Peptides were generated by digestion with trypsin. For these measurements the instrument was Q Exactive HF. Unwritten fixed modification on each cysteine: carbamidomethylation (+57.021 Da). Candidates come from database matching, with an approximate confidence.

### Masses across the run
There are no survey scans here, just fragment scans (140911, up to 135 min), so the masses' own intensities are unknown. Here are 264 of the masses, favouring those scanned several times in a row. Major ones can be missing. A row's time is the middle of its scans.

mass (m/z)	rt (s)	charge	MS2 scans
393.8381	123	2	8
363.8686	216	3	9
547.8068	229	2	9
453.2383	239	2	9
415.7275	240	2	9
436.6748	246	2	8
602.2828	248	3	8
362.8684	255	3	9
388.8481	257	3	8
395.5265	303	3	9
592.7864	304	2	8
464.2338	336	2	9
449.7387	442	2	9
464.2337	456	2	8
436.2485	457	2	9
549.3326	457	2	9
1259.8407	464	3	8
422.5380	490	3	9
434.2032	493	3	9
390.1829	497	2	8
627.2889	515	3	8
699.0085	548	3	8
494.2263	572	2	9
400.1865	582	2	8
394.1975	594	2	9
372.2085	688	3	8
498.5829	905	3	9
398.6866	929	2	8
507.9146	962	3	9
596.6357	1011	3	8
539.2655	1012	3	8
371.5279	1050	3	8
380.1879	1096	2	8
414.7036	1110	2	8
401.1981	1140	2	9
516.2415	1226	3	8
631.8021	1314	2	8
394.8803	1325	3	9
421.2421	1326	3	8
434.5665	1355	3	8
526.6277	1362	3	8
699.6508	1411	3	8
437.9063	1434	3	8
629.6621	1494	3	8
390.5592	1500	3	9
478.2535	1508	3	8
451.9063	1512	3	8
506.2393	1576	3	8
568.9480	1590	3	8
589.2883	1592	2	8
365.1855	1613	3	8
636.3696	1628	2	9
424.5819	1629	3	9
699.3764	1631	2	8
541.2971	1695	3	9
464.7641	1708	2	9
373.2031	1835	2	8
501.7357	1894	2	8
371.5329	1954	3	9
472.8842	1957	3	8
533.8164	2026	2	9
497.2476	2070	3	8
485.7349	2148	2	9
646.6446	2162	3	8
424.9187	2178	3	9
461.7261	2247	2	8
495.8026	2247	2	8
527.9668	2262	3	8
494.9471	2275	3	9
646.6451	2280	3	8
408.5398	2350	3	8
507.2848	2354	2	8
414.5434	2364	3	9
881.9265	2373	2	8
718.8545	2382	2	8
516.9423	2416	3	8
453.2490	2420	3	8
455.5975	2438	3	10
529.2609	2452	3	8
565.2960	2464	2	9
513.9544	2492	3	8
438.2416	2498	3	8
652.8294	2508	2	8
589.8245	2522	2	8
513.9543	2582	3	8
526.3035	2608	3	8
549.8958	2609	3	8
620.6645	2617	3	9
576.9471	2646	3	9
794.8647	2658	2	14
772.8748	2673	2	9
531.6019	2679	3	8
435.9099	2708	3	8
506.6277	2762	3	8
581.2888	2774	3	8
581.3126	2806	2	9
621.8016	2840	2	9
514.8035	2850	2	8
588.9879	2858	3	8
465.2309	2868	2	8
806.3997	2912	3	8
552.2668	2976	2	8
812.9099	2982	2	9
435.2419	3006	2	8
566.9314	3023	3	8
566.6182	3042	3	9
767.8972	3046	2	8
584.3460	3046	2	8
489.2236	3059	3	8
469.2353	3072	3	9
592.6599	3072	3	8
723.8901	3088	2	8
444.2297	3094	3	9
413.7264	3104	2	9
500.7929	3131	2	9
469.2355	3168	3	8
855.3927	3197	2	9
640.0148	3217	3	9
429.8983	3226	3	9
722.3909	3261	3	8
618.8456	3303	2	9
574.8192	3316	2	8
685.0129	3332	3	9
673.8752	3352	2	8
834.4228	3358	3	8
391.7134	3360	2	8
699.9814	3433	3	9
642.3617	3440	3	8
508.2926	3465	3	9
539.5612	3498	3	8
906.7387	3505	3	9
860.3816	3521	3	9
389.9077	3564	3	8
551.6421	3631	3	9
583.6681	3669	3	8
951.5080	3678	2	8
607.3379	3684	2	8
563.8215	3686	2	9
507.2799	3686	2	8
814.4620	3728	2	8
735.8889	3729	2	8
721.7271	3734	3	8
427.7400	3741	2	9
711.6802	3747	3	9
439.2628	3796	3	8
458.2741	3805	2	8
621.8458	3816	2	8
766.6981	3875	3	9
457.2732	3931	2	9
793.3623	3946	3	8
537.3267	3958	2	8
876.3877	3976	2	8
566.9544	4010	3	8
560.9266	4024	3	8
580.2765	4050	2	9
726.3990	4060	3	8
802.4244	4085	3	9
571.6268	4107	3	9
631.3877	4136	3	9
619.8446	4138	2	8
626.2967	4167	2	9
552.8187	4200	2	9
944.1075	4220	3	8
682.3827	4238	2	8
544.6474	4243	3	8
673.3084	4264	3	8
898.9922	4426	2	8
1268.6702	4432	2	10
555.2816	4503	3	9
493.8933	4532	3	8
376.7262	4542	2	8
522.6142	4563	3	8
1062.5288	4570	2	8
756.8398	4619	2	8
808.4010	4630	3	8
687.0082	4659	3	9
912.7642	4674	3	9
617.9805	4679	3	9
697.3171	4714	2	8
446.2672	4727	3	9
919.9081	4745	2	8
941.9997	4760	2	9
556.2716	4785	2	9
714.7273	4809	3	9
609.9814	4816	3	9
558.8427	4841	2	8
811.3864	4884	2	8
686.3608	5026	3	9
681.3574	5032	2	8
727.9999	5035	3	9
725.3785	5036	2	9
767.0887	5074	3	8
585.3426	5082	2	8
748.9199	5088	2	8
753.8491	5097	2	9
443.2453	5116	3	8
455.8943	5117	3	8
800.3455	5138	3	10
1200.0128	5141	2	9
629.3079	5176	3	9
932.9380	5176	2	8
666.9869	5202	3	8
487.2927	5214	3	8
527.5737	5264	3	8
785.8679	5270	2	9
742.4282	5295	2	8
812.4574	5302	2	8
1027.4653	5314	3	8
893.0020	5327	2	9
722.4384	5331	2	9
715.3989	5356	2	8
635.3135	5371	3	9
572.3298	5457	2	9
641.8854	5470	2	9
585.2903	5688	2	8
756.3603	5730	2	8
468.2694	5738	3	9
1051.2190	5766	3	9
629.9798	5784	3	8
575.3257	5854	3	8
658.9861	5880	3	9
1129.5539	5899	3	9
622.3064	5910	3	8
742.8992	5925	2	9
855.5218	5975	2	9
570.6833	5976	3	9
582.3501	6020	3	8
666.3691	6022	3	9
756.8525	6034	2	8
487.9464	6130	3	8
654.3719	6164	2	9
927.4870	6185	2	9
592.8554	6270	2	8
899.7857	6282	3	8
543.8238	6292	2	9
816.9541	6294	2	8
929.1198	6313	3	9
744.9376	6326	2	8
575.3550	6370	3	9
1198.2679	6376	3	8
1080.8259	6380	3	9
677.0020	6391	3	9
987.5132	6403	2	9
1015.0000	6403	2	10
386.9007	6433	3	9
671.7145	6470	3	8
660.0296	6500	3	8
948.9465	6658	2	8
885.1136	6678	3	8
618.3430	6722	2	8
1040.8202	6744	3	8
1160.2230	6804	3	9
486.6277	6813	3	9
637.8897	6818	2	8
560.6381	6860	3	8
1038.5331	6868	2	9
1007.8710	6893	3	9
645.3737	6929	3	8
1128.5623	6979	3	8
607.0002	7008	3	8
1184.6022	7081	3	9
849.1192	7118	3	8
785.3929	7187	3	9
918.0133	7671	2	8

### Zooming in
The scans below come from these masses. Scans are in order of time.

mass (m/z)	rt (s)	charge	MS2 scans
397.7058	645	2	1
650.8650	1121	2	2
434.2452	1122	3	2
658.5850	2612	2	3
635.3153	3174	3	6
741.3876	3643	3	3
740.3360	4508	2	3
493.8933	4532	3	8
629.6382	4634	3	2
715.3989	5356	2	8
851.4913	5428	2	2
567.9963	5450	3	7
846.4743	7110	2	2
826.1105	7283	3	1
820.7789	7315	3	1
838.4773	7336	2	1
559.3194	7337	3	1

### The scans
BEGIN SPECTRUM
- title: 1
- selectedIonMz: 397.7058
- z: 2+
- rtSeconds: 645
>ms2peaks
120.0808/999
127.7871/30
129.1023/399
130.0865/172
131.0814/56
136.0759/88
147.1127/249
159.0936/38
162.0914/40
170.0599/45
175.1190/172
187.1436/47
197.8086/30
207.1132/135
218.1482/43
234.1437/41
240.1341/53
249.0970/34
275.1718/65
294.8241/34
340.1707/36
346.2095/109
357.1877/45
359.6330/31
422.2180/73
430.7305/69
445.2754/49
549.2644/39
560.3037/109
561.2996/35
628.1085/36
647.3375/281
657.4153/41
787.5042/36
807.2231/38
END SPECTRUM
Peak labels: {"F immonium": 120.0808, "y1-H2O": 129.1023, "y1-NH3": 130.0865, "y1": 147.1127, "a2": 207.1132, "y2": 218.1482, "y3": 275.1718, "y4": 346.2095, "y5": 445.2754, "y6": 560.3037, "y7": 647.3375}
Peptide matches:
1. FSDVAGAK: 99%

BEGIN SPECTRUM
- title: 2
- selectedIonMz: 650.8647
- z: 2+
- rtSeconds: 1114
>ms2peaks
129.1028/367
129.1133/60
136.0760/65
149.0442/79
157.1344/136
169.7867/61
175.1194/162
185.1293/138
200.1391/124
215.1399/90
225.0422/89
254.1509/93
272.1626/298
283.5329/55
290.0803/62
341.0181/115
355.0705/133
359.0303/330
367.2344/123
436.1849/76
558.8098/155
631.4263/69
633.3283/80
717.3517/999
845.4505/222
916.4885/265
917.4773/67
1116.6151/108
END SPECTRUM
Peak labels: {"R immonium": 129.1133, "a2": 157.1344, "y1": 175.1194, "b2": 185.1293, "AK internal": 200.1391, "b3-H2O": 254.1509, "b3": 272.1626, "b4-H2O": 367.2344, "y11^2": 558.8098, "y7": 717.3517, "y8": 845.4505, "y9": 916.4885, "y11": 1116.6151}
Peptide matches:
1. ALSLAKPSSAAER: 99%

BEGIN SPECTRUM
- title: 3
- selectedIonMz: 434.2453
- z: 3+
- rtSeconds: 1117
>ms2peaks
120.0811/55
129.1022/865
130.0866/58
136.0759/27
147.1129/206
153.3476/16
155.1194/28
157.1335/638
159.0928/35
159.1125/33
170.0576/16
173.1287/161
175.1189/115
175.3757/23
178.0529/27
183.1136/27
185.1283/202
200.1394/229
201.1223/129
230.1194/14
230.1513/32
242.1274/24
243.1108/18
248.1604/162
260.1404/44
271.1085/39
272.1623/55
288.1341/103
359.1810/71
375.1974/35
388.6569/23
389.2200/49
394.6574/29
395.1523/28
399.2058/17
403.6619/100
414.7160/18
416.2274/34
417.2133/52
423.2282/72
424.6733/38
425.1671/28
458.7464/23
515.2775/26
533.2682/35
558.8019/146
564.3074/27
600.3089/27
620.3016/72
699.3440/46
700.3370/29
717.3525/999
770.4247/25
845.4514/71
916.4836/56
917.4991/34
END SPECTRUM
The same neutral mass as scan 2, at another charge and at about the same time. Shared peaks include that scan's b2, b3, y1, y7, y8, y9 and y11^2.
Peak labels: {"a2": 157.1335, "LS-CO internal": 173.1287, "y1": 175.1189, "LS-H2O internal": 183.1136, "b2": 185.1283, "AK internal": 200.1394, "LS internal": 201.1223, "b3": 272.1623, "y7^2": 359.1810, "y3": 375.1974, "y8-NH3^2": 414.7160, "y8^2": 423.2282, "y9^2": 458.7464, "y5": 533.2682, "y11^2": 558.8019, "y6": 620.3016, "y7-H2O": 699.3440, "y7": 717.3525, "y8": 845.4514, "y9": 916.4836}
Peptide matches:
1. ALSLAKPSSAAER: 99%

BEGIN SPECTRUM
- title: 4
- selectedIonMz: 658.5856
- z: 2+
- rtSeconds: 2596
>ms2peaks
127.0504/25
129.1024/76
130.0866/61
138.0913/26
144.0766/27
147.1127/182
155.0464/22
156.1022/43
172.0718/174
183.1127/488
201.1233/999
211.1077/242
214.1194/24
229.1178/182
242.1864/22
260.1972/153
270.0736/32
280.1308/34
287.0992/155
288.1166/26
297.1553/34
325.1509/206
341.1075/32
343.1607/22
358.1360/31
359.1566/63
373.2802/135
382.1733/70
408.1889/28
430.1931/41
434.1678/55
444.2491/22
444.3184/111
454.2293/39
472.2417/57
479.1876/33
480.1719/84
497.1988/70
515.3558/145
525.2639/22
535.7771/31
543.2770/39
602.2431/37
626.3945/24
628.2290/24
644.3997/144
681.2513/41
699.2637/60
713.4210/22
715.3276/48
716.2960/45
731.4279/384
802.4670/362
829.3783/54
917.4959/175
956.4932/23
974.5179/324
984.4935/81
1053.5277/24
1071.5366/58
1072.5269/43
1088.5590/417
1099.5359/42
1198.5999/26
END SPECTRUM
Peak labels: nothing assigned
Peptide matches: none found
Some peaks fit a peptide that may have been co-isolated: EVNGDASEAALLK (2+), giving y1 147.1127, b2 229.1178, y2 260.1972, b3 343.1607, y3 373.2802, y4 444.3184, y5 515.3558, y6 644.3997, y7 731.4279, y8 802.4670, y9 917.4959, y10 974.5179, y11 1088.5590

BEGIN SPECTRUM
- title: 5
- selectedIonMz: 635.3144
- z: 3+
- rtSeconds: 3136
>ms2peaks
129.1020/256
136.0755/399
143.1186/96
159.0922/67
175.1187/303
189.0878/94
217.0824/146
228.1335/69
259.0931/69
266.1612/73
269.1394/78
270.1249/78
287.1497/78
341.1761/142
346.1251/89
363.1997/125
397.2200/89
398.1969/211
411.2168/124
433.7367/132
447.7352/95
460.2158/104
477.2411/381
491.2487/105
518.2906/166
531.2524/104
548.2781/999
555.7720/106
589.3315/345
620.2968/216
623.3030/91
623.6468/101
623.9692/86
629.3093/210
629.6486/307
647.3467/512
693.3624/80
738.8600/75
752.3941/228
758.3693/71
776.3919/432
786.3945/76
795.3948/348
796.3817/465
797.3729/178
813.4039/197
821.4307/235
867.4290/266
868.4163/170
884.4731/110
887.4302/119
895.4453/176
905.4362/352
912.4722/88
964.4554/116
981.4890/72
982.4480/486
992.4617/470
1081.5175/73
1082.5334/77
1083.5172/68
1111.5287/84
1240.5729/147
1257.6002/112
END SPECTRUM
Peak labels: {"W immonium": 159.0922, "y1": 175.1187, "ST internal": 189.0878, "SE internal": 217.0824, "EE internal": 259.0931, "a2": 287.1497, "b5-H2O^2": 341.1761, "SEE internal": 346.1251, "y3": 363.1997, "b6-H2O^2": 398.1969, "b7-H2O^2": 447.7352, "y4-NH3": 460.2158, "y4": 477.2411, "b8-H2O^2": 491.2487, "y5-NH3": 531.2524, "y5": 548.2781, "b9-H2O^2": 555.7720, "b10-H2O^2": 620.2968, "parent-H2O^3": 629.3093, "parent-NH3^3": 629.6486, "y6": 647.3467, "y13^2": 738.8600, "y7-H2O": 758.3693, "y7": 776.3919, "y14-H2O^2": 786.3945, "y14^2": 795.3948, "b6-NH3": 796.3817, "b6": 813.4039, "a7": 884.4731, "y8-H2O": 887.4302, "b7-NH3": 895.4453, "y8": 905.4362, "b7": 912.4722, "b8-H2O": 981.4890, "y9": 992.4617, "b9-NH3": 1111.5287, "b10-NH3": 1240.5729, "b10": 1257.6002}
Peptide matches:
1. QWLRDNVSEEVANSTR: 99%

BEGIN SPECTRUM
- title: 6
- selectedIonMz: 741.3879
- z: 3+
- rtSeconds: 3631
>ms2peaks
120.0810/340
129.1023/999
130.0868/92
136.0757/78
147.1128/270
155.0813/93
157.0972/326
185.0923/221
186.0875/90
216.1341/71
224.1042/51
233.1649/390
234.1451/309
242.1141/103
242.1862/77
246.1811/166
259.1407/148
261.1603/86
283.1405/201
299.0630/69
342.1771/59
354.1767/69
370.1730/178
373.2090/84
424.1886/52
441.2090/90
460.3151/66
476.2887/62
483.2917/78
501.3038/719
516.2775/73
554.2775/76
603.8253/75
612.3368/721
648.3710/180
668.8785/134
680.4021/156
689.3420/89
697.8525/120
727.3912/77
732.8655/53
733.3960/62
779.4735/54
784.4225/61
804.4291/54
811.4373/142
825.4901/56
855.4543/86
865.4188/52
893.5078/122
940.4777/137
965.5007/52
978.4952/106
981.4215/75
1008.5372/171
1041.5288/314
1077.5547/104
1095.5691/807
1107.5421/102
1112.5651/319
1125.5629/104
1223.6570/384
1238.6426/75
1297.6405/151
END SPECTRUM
Peak labels: nothing assigned
Peptide matches: not identified

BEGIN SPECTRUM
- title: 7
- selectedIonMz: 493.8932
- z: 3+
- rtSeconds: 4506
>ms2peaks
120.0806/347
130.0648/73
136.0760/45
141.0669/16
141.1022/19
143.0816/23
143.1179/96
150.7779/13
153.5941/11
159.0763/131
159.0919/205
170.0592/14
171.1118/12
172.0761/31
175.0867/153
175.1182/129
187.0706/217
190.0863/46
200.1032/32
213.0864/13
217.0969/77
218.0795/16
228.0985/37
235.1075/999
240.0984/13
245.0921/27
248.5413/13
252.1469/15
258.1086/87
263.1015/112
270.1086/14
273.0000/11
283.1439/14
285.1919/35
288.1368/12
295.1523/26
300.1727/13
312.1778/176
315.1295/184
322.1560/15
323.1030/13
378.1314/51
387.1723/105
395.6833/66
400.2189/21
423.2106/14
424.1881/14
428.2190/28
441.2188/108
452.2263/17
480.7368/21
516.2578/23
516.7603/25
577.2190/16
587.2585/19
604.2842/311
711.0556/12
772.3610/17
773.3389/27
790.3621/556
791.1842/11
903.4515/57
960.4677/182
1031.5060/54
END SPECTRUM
Peak labels: {"F immonium": 120.0806, "Y immonium": 136.0760, "AA internal": 143.0816, "GI-CO internal": 143.1179, "DA-CO internal": 159.0763, "W immonium": 159.0919, "GI internal": 171.1118, "y1": 175.1182, "DA internal": 187.0706, "AAG internal": 200.1032, "a2": 235.1075, "b2-H2O": 245.0921, "DAA internal": 258.1086, "b2": 263.1015, "y2-NH3": 295.1523, "IW internal": 300.1727, "y2": 312.1778, "DAAG internal": 315.1295, "b3": 378.1314, "y5-NH3^2": 387.1723, "y5^2": 395.6833, "y3-H2O": 423.2106, "y3-NH3": 424.1881, "y3": 441.2188, "y6^2": 452.2263, "y7^2": 480.7368, "y8^2": 516.2578, "y8^2 isotope": 516.7603, "b6": 577.2190, "y4-NH3": 587.2585, "y4": 604.2842, "y5-H2O": 772.3610, "y5-NH3": 773.3389, "y5": 790.3621, "y6": 903.4515, "y7": 960.4677, "y8": 1031.5060}
Peptide matches:
1. DFDAAGIWYEHR: 99%

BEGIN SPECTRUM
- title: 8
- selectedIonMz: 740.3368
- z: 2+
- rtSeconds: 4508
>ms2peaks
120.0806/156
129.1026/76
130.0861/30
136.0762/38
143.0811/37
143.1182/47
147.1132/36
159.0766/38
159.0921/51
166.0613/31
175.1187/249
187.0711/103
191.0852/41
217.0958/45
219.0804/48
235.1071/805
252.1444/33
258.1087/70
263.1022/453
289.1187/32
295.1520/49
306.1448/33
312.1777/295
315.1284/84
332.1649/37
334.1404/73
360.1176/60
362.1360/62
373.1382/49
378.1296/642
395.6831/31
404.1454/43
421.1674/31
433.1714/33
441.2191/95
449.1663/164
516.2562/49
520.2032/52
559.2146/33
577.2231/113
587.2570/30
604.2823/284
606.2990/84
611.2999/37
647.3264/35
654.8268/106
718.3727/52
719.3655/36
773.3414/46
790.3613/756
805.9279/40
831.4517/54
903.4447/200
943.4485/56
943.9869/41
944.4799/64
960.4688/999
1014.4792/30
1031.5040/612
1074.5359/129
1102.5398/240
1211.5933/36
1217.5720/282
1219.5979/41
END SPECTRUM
The same neutral mass as scan 7, at another charge and at about the same time. Shared peaks include that scan's y2, y3, y4, y5, y6, y7, y8 and y8^2.
Peak labels: {"F immonium": 120.0806, "Y immonium": 136.0762, "AA internal": 143.0811, "DA-CO internal": 159.0766, "W immonium": 159.0921, "y1": 175.1187, "DA internal": 187.0711, "a2": 235.1071, "DAA internal": 258.1087, "b2": 263.1022, "y2-NH3": 295.1520, "y2": 312.1777, "DAAG internal": 315.1284, "FDA internal": 334.1404, "b3-H2O": 360.1176, "b3": 378.1296, "y3": 441.2191, "b4": 449.1663, "y8^2": 516.2562, "b5": 520.2032, "b6-H2O": 559.2146, "b6": 577.2231, "y4-NH3": 587.2570, "y4": 604.2823, "y5-NH3": 773.3414, "y5": 790.3613, "y6": 903.4447, "y7-NH3": 943.4485, "y7": 960.4688, "y8-NH3": 1014.4792, "y8": 1031.5040, "y9": 1102.5398, "y10": 1217.5720}
Peptide matches:
1. DFDAAGIWYEHR: 99%

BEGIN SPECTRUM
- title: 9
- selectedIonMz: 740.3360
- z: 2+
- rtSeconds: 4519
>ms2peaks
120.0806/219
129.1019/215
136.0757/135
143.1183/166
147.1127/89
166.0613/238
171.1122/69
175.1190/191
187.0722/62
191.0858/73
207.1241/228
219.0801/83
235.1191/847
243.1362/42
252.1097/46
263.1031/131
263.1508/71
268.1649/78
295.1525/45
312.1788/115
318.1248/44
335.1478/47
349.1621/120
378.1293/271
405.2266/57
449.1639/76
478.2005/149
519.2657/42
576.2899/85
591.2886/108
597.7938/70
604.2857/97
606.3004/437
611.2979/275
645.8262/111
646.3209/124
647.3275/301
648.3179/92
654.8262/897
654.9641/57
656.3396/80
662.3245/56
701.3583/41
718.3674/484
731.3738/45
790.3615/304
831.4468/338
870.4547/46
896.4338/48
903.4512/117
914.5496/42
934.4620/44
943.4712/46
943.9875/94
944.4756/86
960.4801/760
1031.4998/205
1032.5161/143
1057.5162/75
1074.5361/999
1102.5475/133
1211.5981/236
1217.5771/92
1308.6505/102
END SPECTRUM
The same neutral mass as scan 7, in a different charge state and at about the same time. The peaks in common include scan 7's b3, y1, y2, y4, y5, y6, y7 and y8.
Peak labels: {"F immonium": 120.0806, "Y immonium": 136.0757, "y1": 175.1190, "b2": 263.1031, "y2-NH3": 295.1525, "y2": 312.1788, "b3": 378.1293, "b4": 449.1639, "y4": 604.2857, "y5": 790.3615, "y6": 903.4512, "y7": 960.4801, "y8": 1031.4998, "y9": 1102.5475, "y10": 1217.5771}
Peptide matches:
1. DFDAAGIWYEHR: 99%

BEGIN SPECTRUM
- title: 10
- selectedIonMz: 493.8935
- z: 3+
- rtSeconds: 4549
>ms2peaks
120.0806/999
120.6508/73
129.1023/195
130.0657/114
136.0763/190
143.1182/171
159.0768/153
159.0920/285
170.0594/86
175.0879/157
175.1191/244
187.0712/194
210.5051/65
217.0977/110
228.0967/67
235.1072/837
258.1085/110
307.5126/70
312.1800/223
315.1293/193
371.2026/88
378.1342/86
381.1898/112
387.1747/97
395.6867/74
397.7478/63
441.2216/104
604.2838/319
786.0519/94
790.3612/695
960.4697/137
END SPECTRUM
Same neutral mass as scan 8, at another charge. Recurring here: scan 8's b3, y1, y2, y3, y4, y5 and y7.
Peak labels: {"F immonium": 120.0806, "Y immonium": 136.0763, "DA-CO internal": 159.0768, "W immonium": 159.0920, "y1": 175.1191, "DA internal": 187.0712, "a2": 235.1072, "DAA internal": 258.1085, "y2": 312.1800, "DAAG internal": 315.1293, "b3": 378.1342, "y5-NH3^2": 387.1747, "y5^2": 395.6867, "y3": 441.2216, "y4": 604.2838, "y5": 790.3612, "y7": 960.4697}
Peptide matches:
1. DFDAAGIWYEHR: 99%

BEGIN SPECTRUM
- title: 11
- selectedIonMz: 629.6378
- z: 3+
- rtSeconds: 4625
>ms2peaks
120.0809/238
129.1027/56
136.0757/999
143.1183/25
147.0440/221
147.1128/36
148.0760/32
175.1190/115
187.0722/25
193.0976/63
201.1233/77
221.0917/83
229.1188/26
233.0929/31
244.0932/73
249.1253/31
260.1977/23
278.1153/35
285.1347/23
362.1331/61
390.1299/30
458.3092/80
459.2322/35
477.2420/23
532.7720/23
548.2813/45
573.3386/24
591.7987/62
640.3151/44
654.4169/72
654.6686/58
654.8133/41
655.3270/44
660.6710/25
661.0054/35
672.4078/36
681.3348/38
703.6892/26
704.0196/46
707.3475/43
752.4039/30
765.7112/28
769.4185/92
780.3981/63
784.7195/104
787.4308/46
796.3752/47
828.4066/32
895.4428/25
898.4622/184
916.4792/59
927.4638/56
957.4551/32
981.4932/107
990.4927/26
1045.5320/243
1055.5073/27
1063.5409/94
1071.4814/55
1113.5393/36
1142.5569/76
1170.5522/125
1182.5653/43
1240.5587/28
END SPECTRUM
Compared with scan 5, this peptide measures about 17.03 Da lighter. Recurring here: scan 5's y1, y4 and y5. Moved by the same mass: scan 5's b6 to 796.3752, b7 to 895.4428, b10 to 1240.5587.
Peak labels: {"y1": 175.1190, "y4-H2O": 459.2322, "y4": 477.2420, "y5": 548.2813, "b6": 796.3752, "b7": 895.4428, "b10": 1240.5587}
Peptide matches:
1. [Gln->pyro-Glu]-QWLRDNVSEEVANSTR: 90%

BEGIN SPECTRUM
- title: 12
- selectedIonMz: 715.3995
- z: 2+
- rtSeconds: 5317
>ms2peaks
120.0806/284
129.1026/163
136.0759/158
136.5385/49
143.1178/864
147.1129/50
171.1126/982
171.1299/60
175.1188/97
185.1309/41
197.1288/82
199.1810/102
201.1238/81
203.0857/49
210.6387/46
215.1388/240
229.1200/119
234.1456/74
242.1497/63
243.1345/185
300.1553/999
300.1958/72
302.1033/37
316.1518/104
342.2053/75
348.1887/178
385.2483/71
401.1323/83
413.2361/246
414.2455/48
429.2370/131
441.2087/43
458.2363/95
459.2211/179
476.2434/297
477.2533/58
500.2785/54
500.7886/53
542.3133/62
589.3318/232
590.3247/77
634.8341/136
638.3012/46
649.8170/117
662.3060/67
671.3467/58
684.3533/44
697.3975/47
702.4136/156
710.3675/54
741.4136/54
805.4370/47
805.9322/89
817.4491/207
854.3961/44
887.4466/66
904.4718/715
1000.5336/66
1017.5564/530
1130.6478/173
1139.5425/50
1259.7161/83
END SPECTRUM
Peak labels: nothing assigned
Peptide matches: unknown

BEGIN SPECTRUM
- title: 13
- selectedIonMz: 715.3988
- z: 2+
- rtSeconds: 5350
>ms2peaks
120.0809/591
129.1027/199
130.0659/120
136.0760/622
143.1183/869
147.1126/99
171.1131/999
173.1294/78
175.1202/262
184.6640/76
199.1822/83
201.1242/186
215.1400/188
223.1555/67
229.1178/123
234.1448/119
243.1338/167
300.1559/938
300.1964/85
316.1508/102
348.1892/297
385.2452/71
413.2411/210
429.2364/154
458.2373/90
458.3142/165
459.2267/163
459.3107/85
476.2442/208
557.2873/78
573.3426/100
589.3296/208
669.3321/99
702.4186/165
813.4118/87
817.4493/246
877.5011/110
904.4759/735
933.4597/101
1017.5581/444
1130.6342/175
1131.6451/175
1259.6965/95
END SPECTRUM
Peak labels: nothing assigned
Peptide matches: none found

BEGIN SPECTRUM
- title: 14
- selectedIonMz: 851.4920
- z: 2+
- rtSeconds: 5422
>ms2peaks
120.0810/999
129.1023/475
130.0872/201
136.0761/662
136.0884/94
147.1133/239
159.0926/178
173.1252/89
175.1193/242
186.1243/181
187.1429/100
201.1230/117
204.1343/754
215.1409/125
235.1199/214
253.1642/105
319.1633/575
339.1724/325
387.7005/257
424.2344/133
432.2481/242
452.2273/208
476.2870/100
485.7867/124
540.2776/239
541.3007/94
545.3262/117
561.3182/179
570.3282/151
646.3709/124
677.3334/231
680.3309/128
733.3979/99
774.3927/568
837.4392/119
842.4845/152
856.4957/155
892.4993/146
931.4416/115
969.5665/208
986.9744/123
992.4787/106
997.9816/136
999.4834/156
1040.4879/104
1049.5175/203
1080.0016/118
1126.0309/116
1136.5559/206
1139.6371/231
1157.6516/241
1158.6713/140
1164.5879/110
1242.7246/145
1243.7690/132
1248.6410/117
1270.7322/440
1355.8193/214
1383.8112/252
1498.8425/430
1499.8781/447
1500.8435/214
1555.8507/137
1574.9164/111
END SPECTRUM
Peak labels: {"y1-H2O": 129.1023, "y1-NH3": 130.0872, "y1": 147.1133, "y2-H2O": 186.1243, "y2": 204.1343, "b2-NH3": 253.1642, "y3": 319.1633, "b4-H2O": 424.2344, "y4": 432.2481, "b9-H2O^2": 476.2870, "b5": 541.3007, "y5": 545.3262, "b11-H2O^2": 570.3282, "y6": 646.3709, "y7": 733.3979, "parent-H2O^2": 842.4845, "b8": 856.4957, "b9": 969.5665, "b11-H2O": 1139.6371, "b11": 1157.6516, "y12-H2O": 1242.7246, "b12": 1270.7322, "a13": 1355.8193, "b13": 1383.8112, "b14": 1498.8425, "b15": 1555.8507}
Peptide matches:
1. LRDGVTLTLSTLIDGK: 99%

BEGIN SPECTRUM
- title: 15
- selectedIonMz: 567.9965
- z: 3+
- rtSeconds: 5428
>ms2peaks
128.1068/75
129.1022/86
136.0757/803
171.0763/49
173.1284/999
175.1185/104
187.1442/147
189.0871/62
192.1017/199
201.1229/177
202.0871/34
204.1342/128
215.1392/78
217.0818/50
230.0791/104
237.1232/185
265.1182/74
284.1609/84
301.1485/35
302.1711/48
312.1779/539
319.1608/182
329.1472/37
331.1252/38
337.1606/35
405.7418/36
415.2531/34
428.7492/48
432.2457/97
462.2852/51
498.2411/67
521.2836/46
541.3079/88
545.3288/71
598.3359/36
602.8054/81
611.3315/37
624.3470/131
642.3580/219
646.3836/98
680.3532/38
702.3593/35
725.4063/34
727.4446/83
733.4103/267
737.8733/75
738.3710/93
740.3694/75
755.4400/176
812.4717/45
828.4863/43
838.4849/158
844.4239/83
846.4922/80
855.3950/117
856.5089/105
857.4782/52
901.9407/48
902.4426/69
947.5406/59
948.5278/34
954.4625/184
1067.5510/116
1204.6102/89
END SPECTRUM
The same neutral mass as scan 14, in a different charge state and at about the same time. Recurring here: that scan's b5, y2, y3, y4, y5 and y7.
Peak labels: {"y1-H2O": 129.1022, "y2": 204.1342, "TLS-H2O internal": 284.1609, "y3-H2O": 301.1485, "TLS internal": 302.1711, "y3": 319.1608, "VTLT internal": 415.2531, "b8^2": 428.7492, "y4": 432.2457, "b5": 541.3079, "y5": 545.3288, "b6-H2O": 624.3470, "b6": 642.3580, "a7": 727.4446, "y7": 733.4103, "b7": 755.4400, "y8-H2O": 828.4863, "b8-H2O": 838.4849, "y8": 846.4922, "y9": 947.5406}
Peptide matches:
1. LRDGVTLTLSTLIDGK: 99%

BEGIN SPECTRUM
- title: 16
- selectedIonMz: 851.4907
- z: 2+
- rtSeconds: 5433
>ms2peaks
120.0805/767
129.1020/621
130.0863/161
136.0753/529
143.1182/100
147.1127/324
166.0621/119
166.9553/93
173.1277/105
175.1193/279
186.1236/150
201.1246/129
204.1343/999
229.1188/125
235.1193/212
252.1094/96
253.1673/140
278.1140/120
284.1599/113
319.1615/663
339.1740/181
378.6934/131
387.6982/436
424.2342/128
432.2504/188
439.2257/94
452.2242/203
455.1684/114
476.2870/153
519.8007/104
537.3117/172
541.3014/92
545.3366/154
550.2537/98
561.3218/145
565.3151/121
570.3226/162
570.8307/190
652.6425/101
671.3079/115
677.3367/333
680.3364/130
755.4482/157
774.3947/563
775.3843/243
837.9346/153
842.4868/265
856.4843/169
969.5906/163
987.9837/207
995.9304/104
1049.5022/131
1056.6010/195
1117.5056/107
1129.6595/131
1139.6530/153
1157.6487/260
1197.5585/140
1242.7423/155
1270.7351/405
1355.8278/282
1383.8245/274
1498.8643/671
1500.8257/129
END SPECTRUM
The same neutral mass as scan 15, at another charge and at about the same time. Shared peaks include that scan's b5, b7, y2, y3, y4 and y5.
Peak labels: {"y1-H2O": 129.1020, "y1-NH3": 130.0863, "y1": 147.1127, "VT-CO internal": 173.1277, "y2-H2O": 186.1236, "VT internal": 201.1246, "y2": 204.1343, "ID internal": 229.1188, "b2-NH3": 253.1673, "y3": 319.1615, "b4-H2O": 424.2342, "y4": 432.2504, "b9-H2O^2": 476.2870, "b10-H2O^2": 519.8007, "b5": 541.3014, "y5": 545.3366, "b11-H2O^2": 570.3226, "b7": 755.4482, "parent-H2O^2": 842.4868, "b8": 856.4843, "b9": 969.5906, "b10": 1056.6010, "a11": 1129.6595, "b11-H2O": 1139.6530, "b11": 1157.6487, "y12-H2O": 1242.7423, "b12": 1270.7351, "a13": 1355.8278, "b13": 1383.8245, "b14": 1498.8643}
Peptide matches:
1. LRDGVTLTLSTLIDGK: 99%

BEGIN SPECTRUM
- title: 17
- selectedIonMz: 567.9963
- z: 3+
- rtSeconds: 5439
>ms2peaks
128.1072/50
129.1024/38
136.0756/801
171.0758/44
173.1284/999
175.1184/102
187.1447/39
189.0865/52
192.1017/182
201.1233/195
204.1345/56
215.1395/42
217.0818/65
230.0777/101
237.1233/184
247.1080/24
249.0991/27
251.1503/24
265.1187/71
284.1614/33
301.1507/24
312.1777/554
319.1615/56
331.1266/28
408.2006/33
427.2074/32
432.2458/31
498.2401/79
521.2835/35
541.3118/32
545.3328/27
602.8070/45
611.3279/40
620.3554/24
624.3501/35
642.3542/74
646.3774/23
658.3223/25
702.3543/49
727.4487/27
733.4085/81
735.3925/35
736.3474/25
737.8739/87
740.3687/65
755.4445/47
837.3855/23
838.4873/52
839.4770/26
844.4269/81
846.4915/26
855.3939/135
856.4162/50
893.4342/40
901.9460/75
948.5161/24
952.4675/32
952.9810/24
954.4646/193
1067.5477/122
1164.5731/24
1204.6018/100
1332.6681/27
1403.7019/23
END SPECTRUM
Same neutral mass as scan 16, at another charge and at about the same time. Shared peaks include that scan's b5, b7, y2, y3, y4 and y5.
Peak labels: {"y1-H2O": 129.1024, "y2": 204.1345, "y3-H2O": 301.1507, "y3": 319.1615, "y4": 432.2458, "b5": 541.3118, "y5": 545.3328, "b6-H2O": 624.3501, "b6": 642.3542, "y6": 646.3774, "a7": 727.4487, "y7": 733.4085, "b7": 755.4445, "b8-H2O": 838.4873, "y8": 846.4915}
Peptide matches:
1. LRDGVTLTLSTLIDGK: 90%

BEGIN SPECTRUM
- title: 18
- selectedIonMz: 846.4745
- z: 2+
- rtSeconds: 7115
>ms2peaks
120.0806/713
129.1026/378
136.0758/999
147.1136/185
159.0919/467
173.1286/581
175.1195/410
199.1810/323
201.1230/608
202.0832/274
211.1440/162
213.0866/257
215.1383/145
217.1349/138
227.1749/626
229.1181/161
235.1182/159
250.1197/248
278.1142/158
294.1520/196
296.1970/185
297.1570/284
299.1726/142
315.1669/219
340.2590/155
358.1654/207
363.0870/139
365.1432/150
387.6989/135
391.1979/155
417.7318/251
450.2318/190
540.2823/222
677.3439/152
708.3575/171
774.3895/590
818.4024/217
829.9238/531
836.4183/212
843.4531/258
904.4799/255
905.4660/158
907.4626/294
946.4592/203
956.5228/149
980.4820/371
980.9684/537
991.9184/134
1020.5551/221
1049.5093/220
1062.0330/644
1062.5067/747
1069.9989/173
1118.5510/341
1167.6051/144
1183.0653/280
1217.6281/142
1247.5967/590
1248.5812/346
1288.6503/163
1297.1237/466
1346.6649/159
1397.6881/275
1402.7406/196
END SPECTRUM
Peak labels: {"F immonium": 120.0806, "y1-H2O": 129.1026, "y1": 147.1136, "a2": 199.1810, "b2": 227.1749, "y2": 294.1520, "b3": 340.2590, "y6": 708.3575, "y7-H2O": 818.4024, "y7": 836.4183, "y8-CH4SO": 843.4531, "y8": 907.4626, "y9": 1020.5551, "y10": 1167.6051}
Peptide matches:
1. LLLANFLAQTEALM[Oxidation]K: 99%

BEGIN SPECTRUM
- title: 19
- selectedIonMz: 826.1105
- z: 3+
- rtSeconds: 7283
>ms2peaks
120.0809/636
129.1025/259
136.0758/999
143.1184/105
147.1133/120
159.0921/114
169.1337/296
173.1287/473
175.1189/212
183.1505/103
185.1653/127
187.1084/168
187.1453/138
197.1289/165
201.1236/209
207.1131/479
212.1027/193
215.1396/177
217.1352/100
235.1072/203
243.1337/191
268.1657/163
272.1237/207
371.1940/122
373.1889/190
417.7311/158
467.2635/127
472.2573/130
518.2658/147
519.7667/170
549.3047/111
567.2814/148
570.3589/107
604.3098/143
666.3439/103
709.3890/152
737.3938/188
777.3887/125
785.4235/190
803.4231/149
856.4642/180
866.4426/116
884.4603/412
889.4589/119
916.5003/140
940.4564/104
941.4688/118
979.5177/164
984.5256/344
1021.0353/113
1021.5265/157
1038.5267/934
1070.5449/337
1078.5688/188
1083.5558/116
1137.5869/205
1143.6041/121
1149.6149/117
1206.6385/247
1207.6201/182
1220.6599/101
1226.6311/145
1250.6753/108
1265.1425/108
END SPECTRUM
Peak labels: {"F immonium": 120.0809, "y1-H2O": 129.1025, "Y immonium": 136.0758, "y1": 147.1133, "a2": 185.1653, "PGL internal": 268.1657, "QLE internal": 371.1940, "PFQ internal": 373.1889, "PGLAQ internal": 467.2635, "VPFQ internal": 472.2573, "b5": 518.2658, "y9^2": 519.7667, "y5": 567.2814, "y6": 666.3439, "y7-NH3": 777.3887, "b8": 785.4235, "b9": 856.4642, "y8": 941.4688, "b10": 984.5256, "y9": 1038.5267, "y10": 1137.5869, "b12": 1226.6311, "y11": 1250.6753}
Peptide matches:
1. VLAM[Dioxidation]APGLAQLEIVPFQVAAYDK: 85%

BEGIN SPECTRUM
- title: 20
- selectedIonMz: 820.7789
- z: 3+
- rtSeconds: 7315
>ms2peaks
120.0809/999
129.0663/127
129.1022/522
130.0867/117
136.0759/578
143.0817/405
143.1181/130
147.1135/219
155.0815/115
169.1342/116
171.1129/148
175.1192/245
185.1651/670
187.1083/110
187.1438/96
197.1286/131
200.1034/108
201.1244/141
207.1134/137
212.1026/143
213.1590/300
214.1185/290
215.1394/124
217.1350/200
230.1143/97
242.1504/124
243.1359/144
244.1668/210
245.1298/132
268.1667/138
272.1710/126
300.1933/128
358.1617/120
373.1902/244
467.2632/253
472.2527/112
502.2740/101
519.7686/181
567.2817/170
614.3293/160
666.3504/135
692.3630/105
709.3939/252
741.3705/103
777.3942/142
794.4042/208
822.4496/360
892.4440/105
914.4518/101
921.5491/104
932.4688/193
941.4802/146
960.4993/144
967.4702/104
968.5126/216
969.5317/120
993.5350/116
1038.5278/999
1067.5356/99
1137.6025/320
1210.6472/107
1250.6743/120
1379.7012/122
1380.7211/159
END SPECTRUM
Against scan 19, this peptide measures about 15.99 Da lighter. Recurring here: scan 19's y1, y5, y6, y8, y9, y9^2, y10 and y11. Shifted by that mass: that scan's b5 to 502.2740, b10 to 968.5126, b12 to 1210.6472.
Peak labels: {"F immonium": 120.0809, "y1-H2O": 129.1022, "y1-NH3": 130.0867, "Y immonium": 136.0759, "AA internal": 143.0817, "GL-CO internal": 143.1181, "y1": 147.1135, "PG internal": 155.0815, "VP-CO internal": 169.1342, "GL internal": 171.1129, "a2": 185.1651, "VP internal": 197.1286, "AQ internal": 200.1034, "b2": 213.1590, "LE-CO internal": 215.1394, "PF-CO internal": 217.1350, "QL internal": 242.1504, "LE internal": 243.1359, "PF internal": 245.1298, "PGL internal": 268.1667, "PFQ internal": 373.1902, "PGLAQ internal": 467.2632, "b5": 502.2740, "y9^2": 519.7686, "y5": 567.2817, "PFQVAA internal": 614.3293, "y6": 666.3504, "y7": 794.4042, "b9-H2O": 822.4496, "y8": 941.4802, "b10": 968.5126, "y9": 1038.5278, "y10": 1137.6025, "b12": 1210.6472, "y11": 1250.6743, "y12": 1379.7012}
Peptide matches:
1. VLAM[Oxidation]APGLAQLEIVPFQVAAYDK: 99%

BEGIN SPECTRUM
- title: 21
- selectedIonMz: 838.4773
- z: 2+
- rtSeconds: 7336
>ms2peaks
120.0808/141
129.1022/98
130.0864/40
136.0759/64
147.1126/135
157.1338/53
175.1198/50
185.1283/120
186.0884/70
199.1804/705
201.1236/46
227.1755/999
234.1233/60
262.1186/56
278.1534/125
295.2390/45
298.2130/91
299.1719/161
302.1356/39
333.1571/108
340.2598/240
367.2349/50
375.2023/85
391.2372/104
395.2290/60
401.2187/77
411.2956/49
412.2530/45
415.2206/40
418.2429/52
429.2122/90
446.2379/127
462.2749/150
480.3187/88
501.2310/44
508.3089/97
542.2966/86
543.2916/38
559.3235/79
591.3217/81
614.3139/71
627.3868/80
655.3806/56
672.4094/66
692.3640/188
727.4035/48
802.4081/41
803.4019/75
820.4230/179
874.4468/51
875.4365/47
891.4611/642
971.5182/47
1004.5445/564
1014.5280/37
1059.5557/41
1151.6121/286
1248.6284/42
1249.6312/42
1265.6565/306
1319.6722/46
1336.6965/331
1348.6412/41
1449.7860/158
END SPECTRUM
Relative to scan 18, this peptide measures about 15.99 Da lighter. The peaks in common include that scan's b2, b3 and y1. Shifted by that mass: that scan's y2 to 278.1534, y6 to 692.3640, y7 to 820.4230, y8 to 891.4611, y9 to 1004.5445.
Peak labels: {"F immonium": 120.0808, "y1-H2O": 129.1022, "y1-NH3": 130.0864, "y1": 147.1126, "LA-CO internal": 157.1338, "LA internal": 185.1283, "AN internal": 186.0884, "a2": 199.1804, "b2": 227.1755, "NF-CO internal": 234.1233, "NF internal": 262.1186, "y2": 278.1534, "LLA internal": 298.2130, "LAN internal": 299.1719, "TEA internal": 302.1356, "ANF internal": 333.1571, "b3": 340.2598, "NFL internal": 375.2023, "y3": 391.2372, "b4": 411.2956, "LLAN internal": 412.2530, "TEAL internal": 415.2206, "y8^2": 446.2379, "y4": 462.2749, "b5-NH3": 508.3089, "y5": 591.3217, "b6-NH3": 655.3806, "b6": 672.4094, "y6": 692.3640, "y7-H2O": 802.4081, "y7-NH3": 803.4019, "y7": 820.4230, "y8": 891.4611, "y9": 1004.5445, "y10": 1151.6121, "y11-NH3": 1248.6284, "y11-NH3 isotope": 1249.6312, "y11": 1265.6565, "y12-NH3": 1319.6722, "y12": 1336.6965, "y13": 1449.7860}
Peptide matches:
1. LLLANFLAQTEALMK: 99%

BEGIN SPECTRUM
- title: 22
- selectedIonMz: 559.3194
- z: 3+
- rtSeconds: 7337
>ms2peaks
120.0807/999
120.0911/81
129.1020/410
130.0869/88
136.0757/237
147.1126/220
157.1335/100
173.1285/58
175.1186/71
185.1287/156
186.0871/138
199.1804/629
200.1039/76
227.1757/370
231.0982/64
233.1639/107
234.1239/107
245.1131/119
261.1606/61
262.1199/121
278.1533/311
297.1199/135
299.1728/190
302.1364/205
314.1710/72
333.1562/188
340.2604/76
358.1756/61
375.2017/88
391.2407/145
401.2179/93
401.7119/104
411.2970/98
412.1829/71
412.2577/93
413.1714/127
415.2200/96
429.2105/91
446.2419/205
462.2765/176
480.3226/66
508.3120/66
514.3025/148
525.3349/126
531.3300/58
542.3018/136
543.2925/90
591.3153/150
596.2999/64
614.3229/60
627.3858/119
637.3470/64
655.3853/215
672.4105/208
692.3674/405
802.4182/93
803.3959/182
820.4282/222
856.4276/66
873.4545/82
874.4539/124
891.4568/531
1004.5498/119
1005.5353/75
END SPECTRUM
The same neutral mass as scan 21, at another charge and at about the same time. Recurring here: that scan's y3, y4, y5, y6, y7, y8, y8^2 and y9.
Peak labels: {"F immonium": 120.0807, "y1-H2O": 129.1020, "y1-NH3": 130.0869, "y1": 147.1126, "LA-CO internal": 157.1335, "LA internal": 185.1287, "AN internal": 186.0871, "a2": 199.1804, "AQ internal": 200.1039, "b2": 227.1757, "TE internal": 231.0982, "FL-CO internal": 233.1639, "NF-CO internal": 234.1239, "FL internal": 261.1606, "NF internal": 262.1199, "y2": 278.1533, "LAN internal": 299.1728, "TEA internal": 302.1364, "EAL internal": 314.1710, "ANF internal": 333.1562, "b3": 340.2604, "NFL internal": 375.2017, "y3": 391.2407, "y7-H2O^2": 401.7119, "b4": 411.2970, "LLAN internal": 412.2577, "TEAL internal": 415.2200, "y8^2": 446.2419, "y4": 462.2765, "b5-NH3": 508.3120, "b5": 525.3349, "y5": 591.3153, "b6-NH3": 655.3853, "b6": 672.4105, "y6": 692.3674, "y7-H2O": 802.4182, "y7-NH3": 803.3959, "y7": 820.4282, "y8-H2O": 873.4545, "y8": 891.4568, "y9": 1004.5498}
Peptide matches:
1. LLLANFLAQTEALMK: 99%

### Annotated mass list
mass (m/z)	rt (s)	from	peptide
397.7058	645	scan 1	FSDVAGAK
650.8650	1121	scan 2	ALSLAKPSSAAER
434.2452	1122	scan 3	ALSLAKPSSAAER
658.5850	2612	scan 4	unassigned
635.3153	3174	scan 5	QWLRDNVSEEVANSTR
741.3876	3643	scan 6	unassigned
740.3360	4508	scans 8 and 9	DFDAAGIWYEHR
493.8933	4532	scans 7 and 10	DFDAAGIWYEHR
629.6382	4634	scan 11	[Gln->pyro-Glu]-QWLRDNVSEEVANSTR
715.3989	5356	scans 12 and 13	unassigned
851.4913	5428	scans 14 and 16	LRDGVTLTLSTLIDGK
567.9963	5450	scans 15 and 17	LRDGVTLTLSTLIDGK
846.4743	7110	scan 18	LLLANFLAQTEALM[Oxidation]K
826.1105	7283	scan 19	VLAM[Dioxidation]APGLAQLEIVPFQVAAYDK
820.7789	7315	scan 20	VLAM[Oxidation]APGLAQLEIVPFQVAAYDK
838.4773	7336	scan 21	LLLANFLAQTEALMK
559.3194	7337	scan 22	LLLANFLAQTEALMK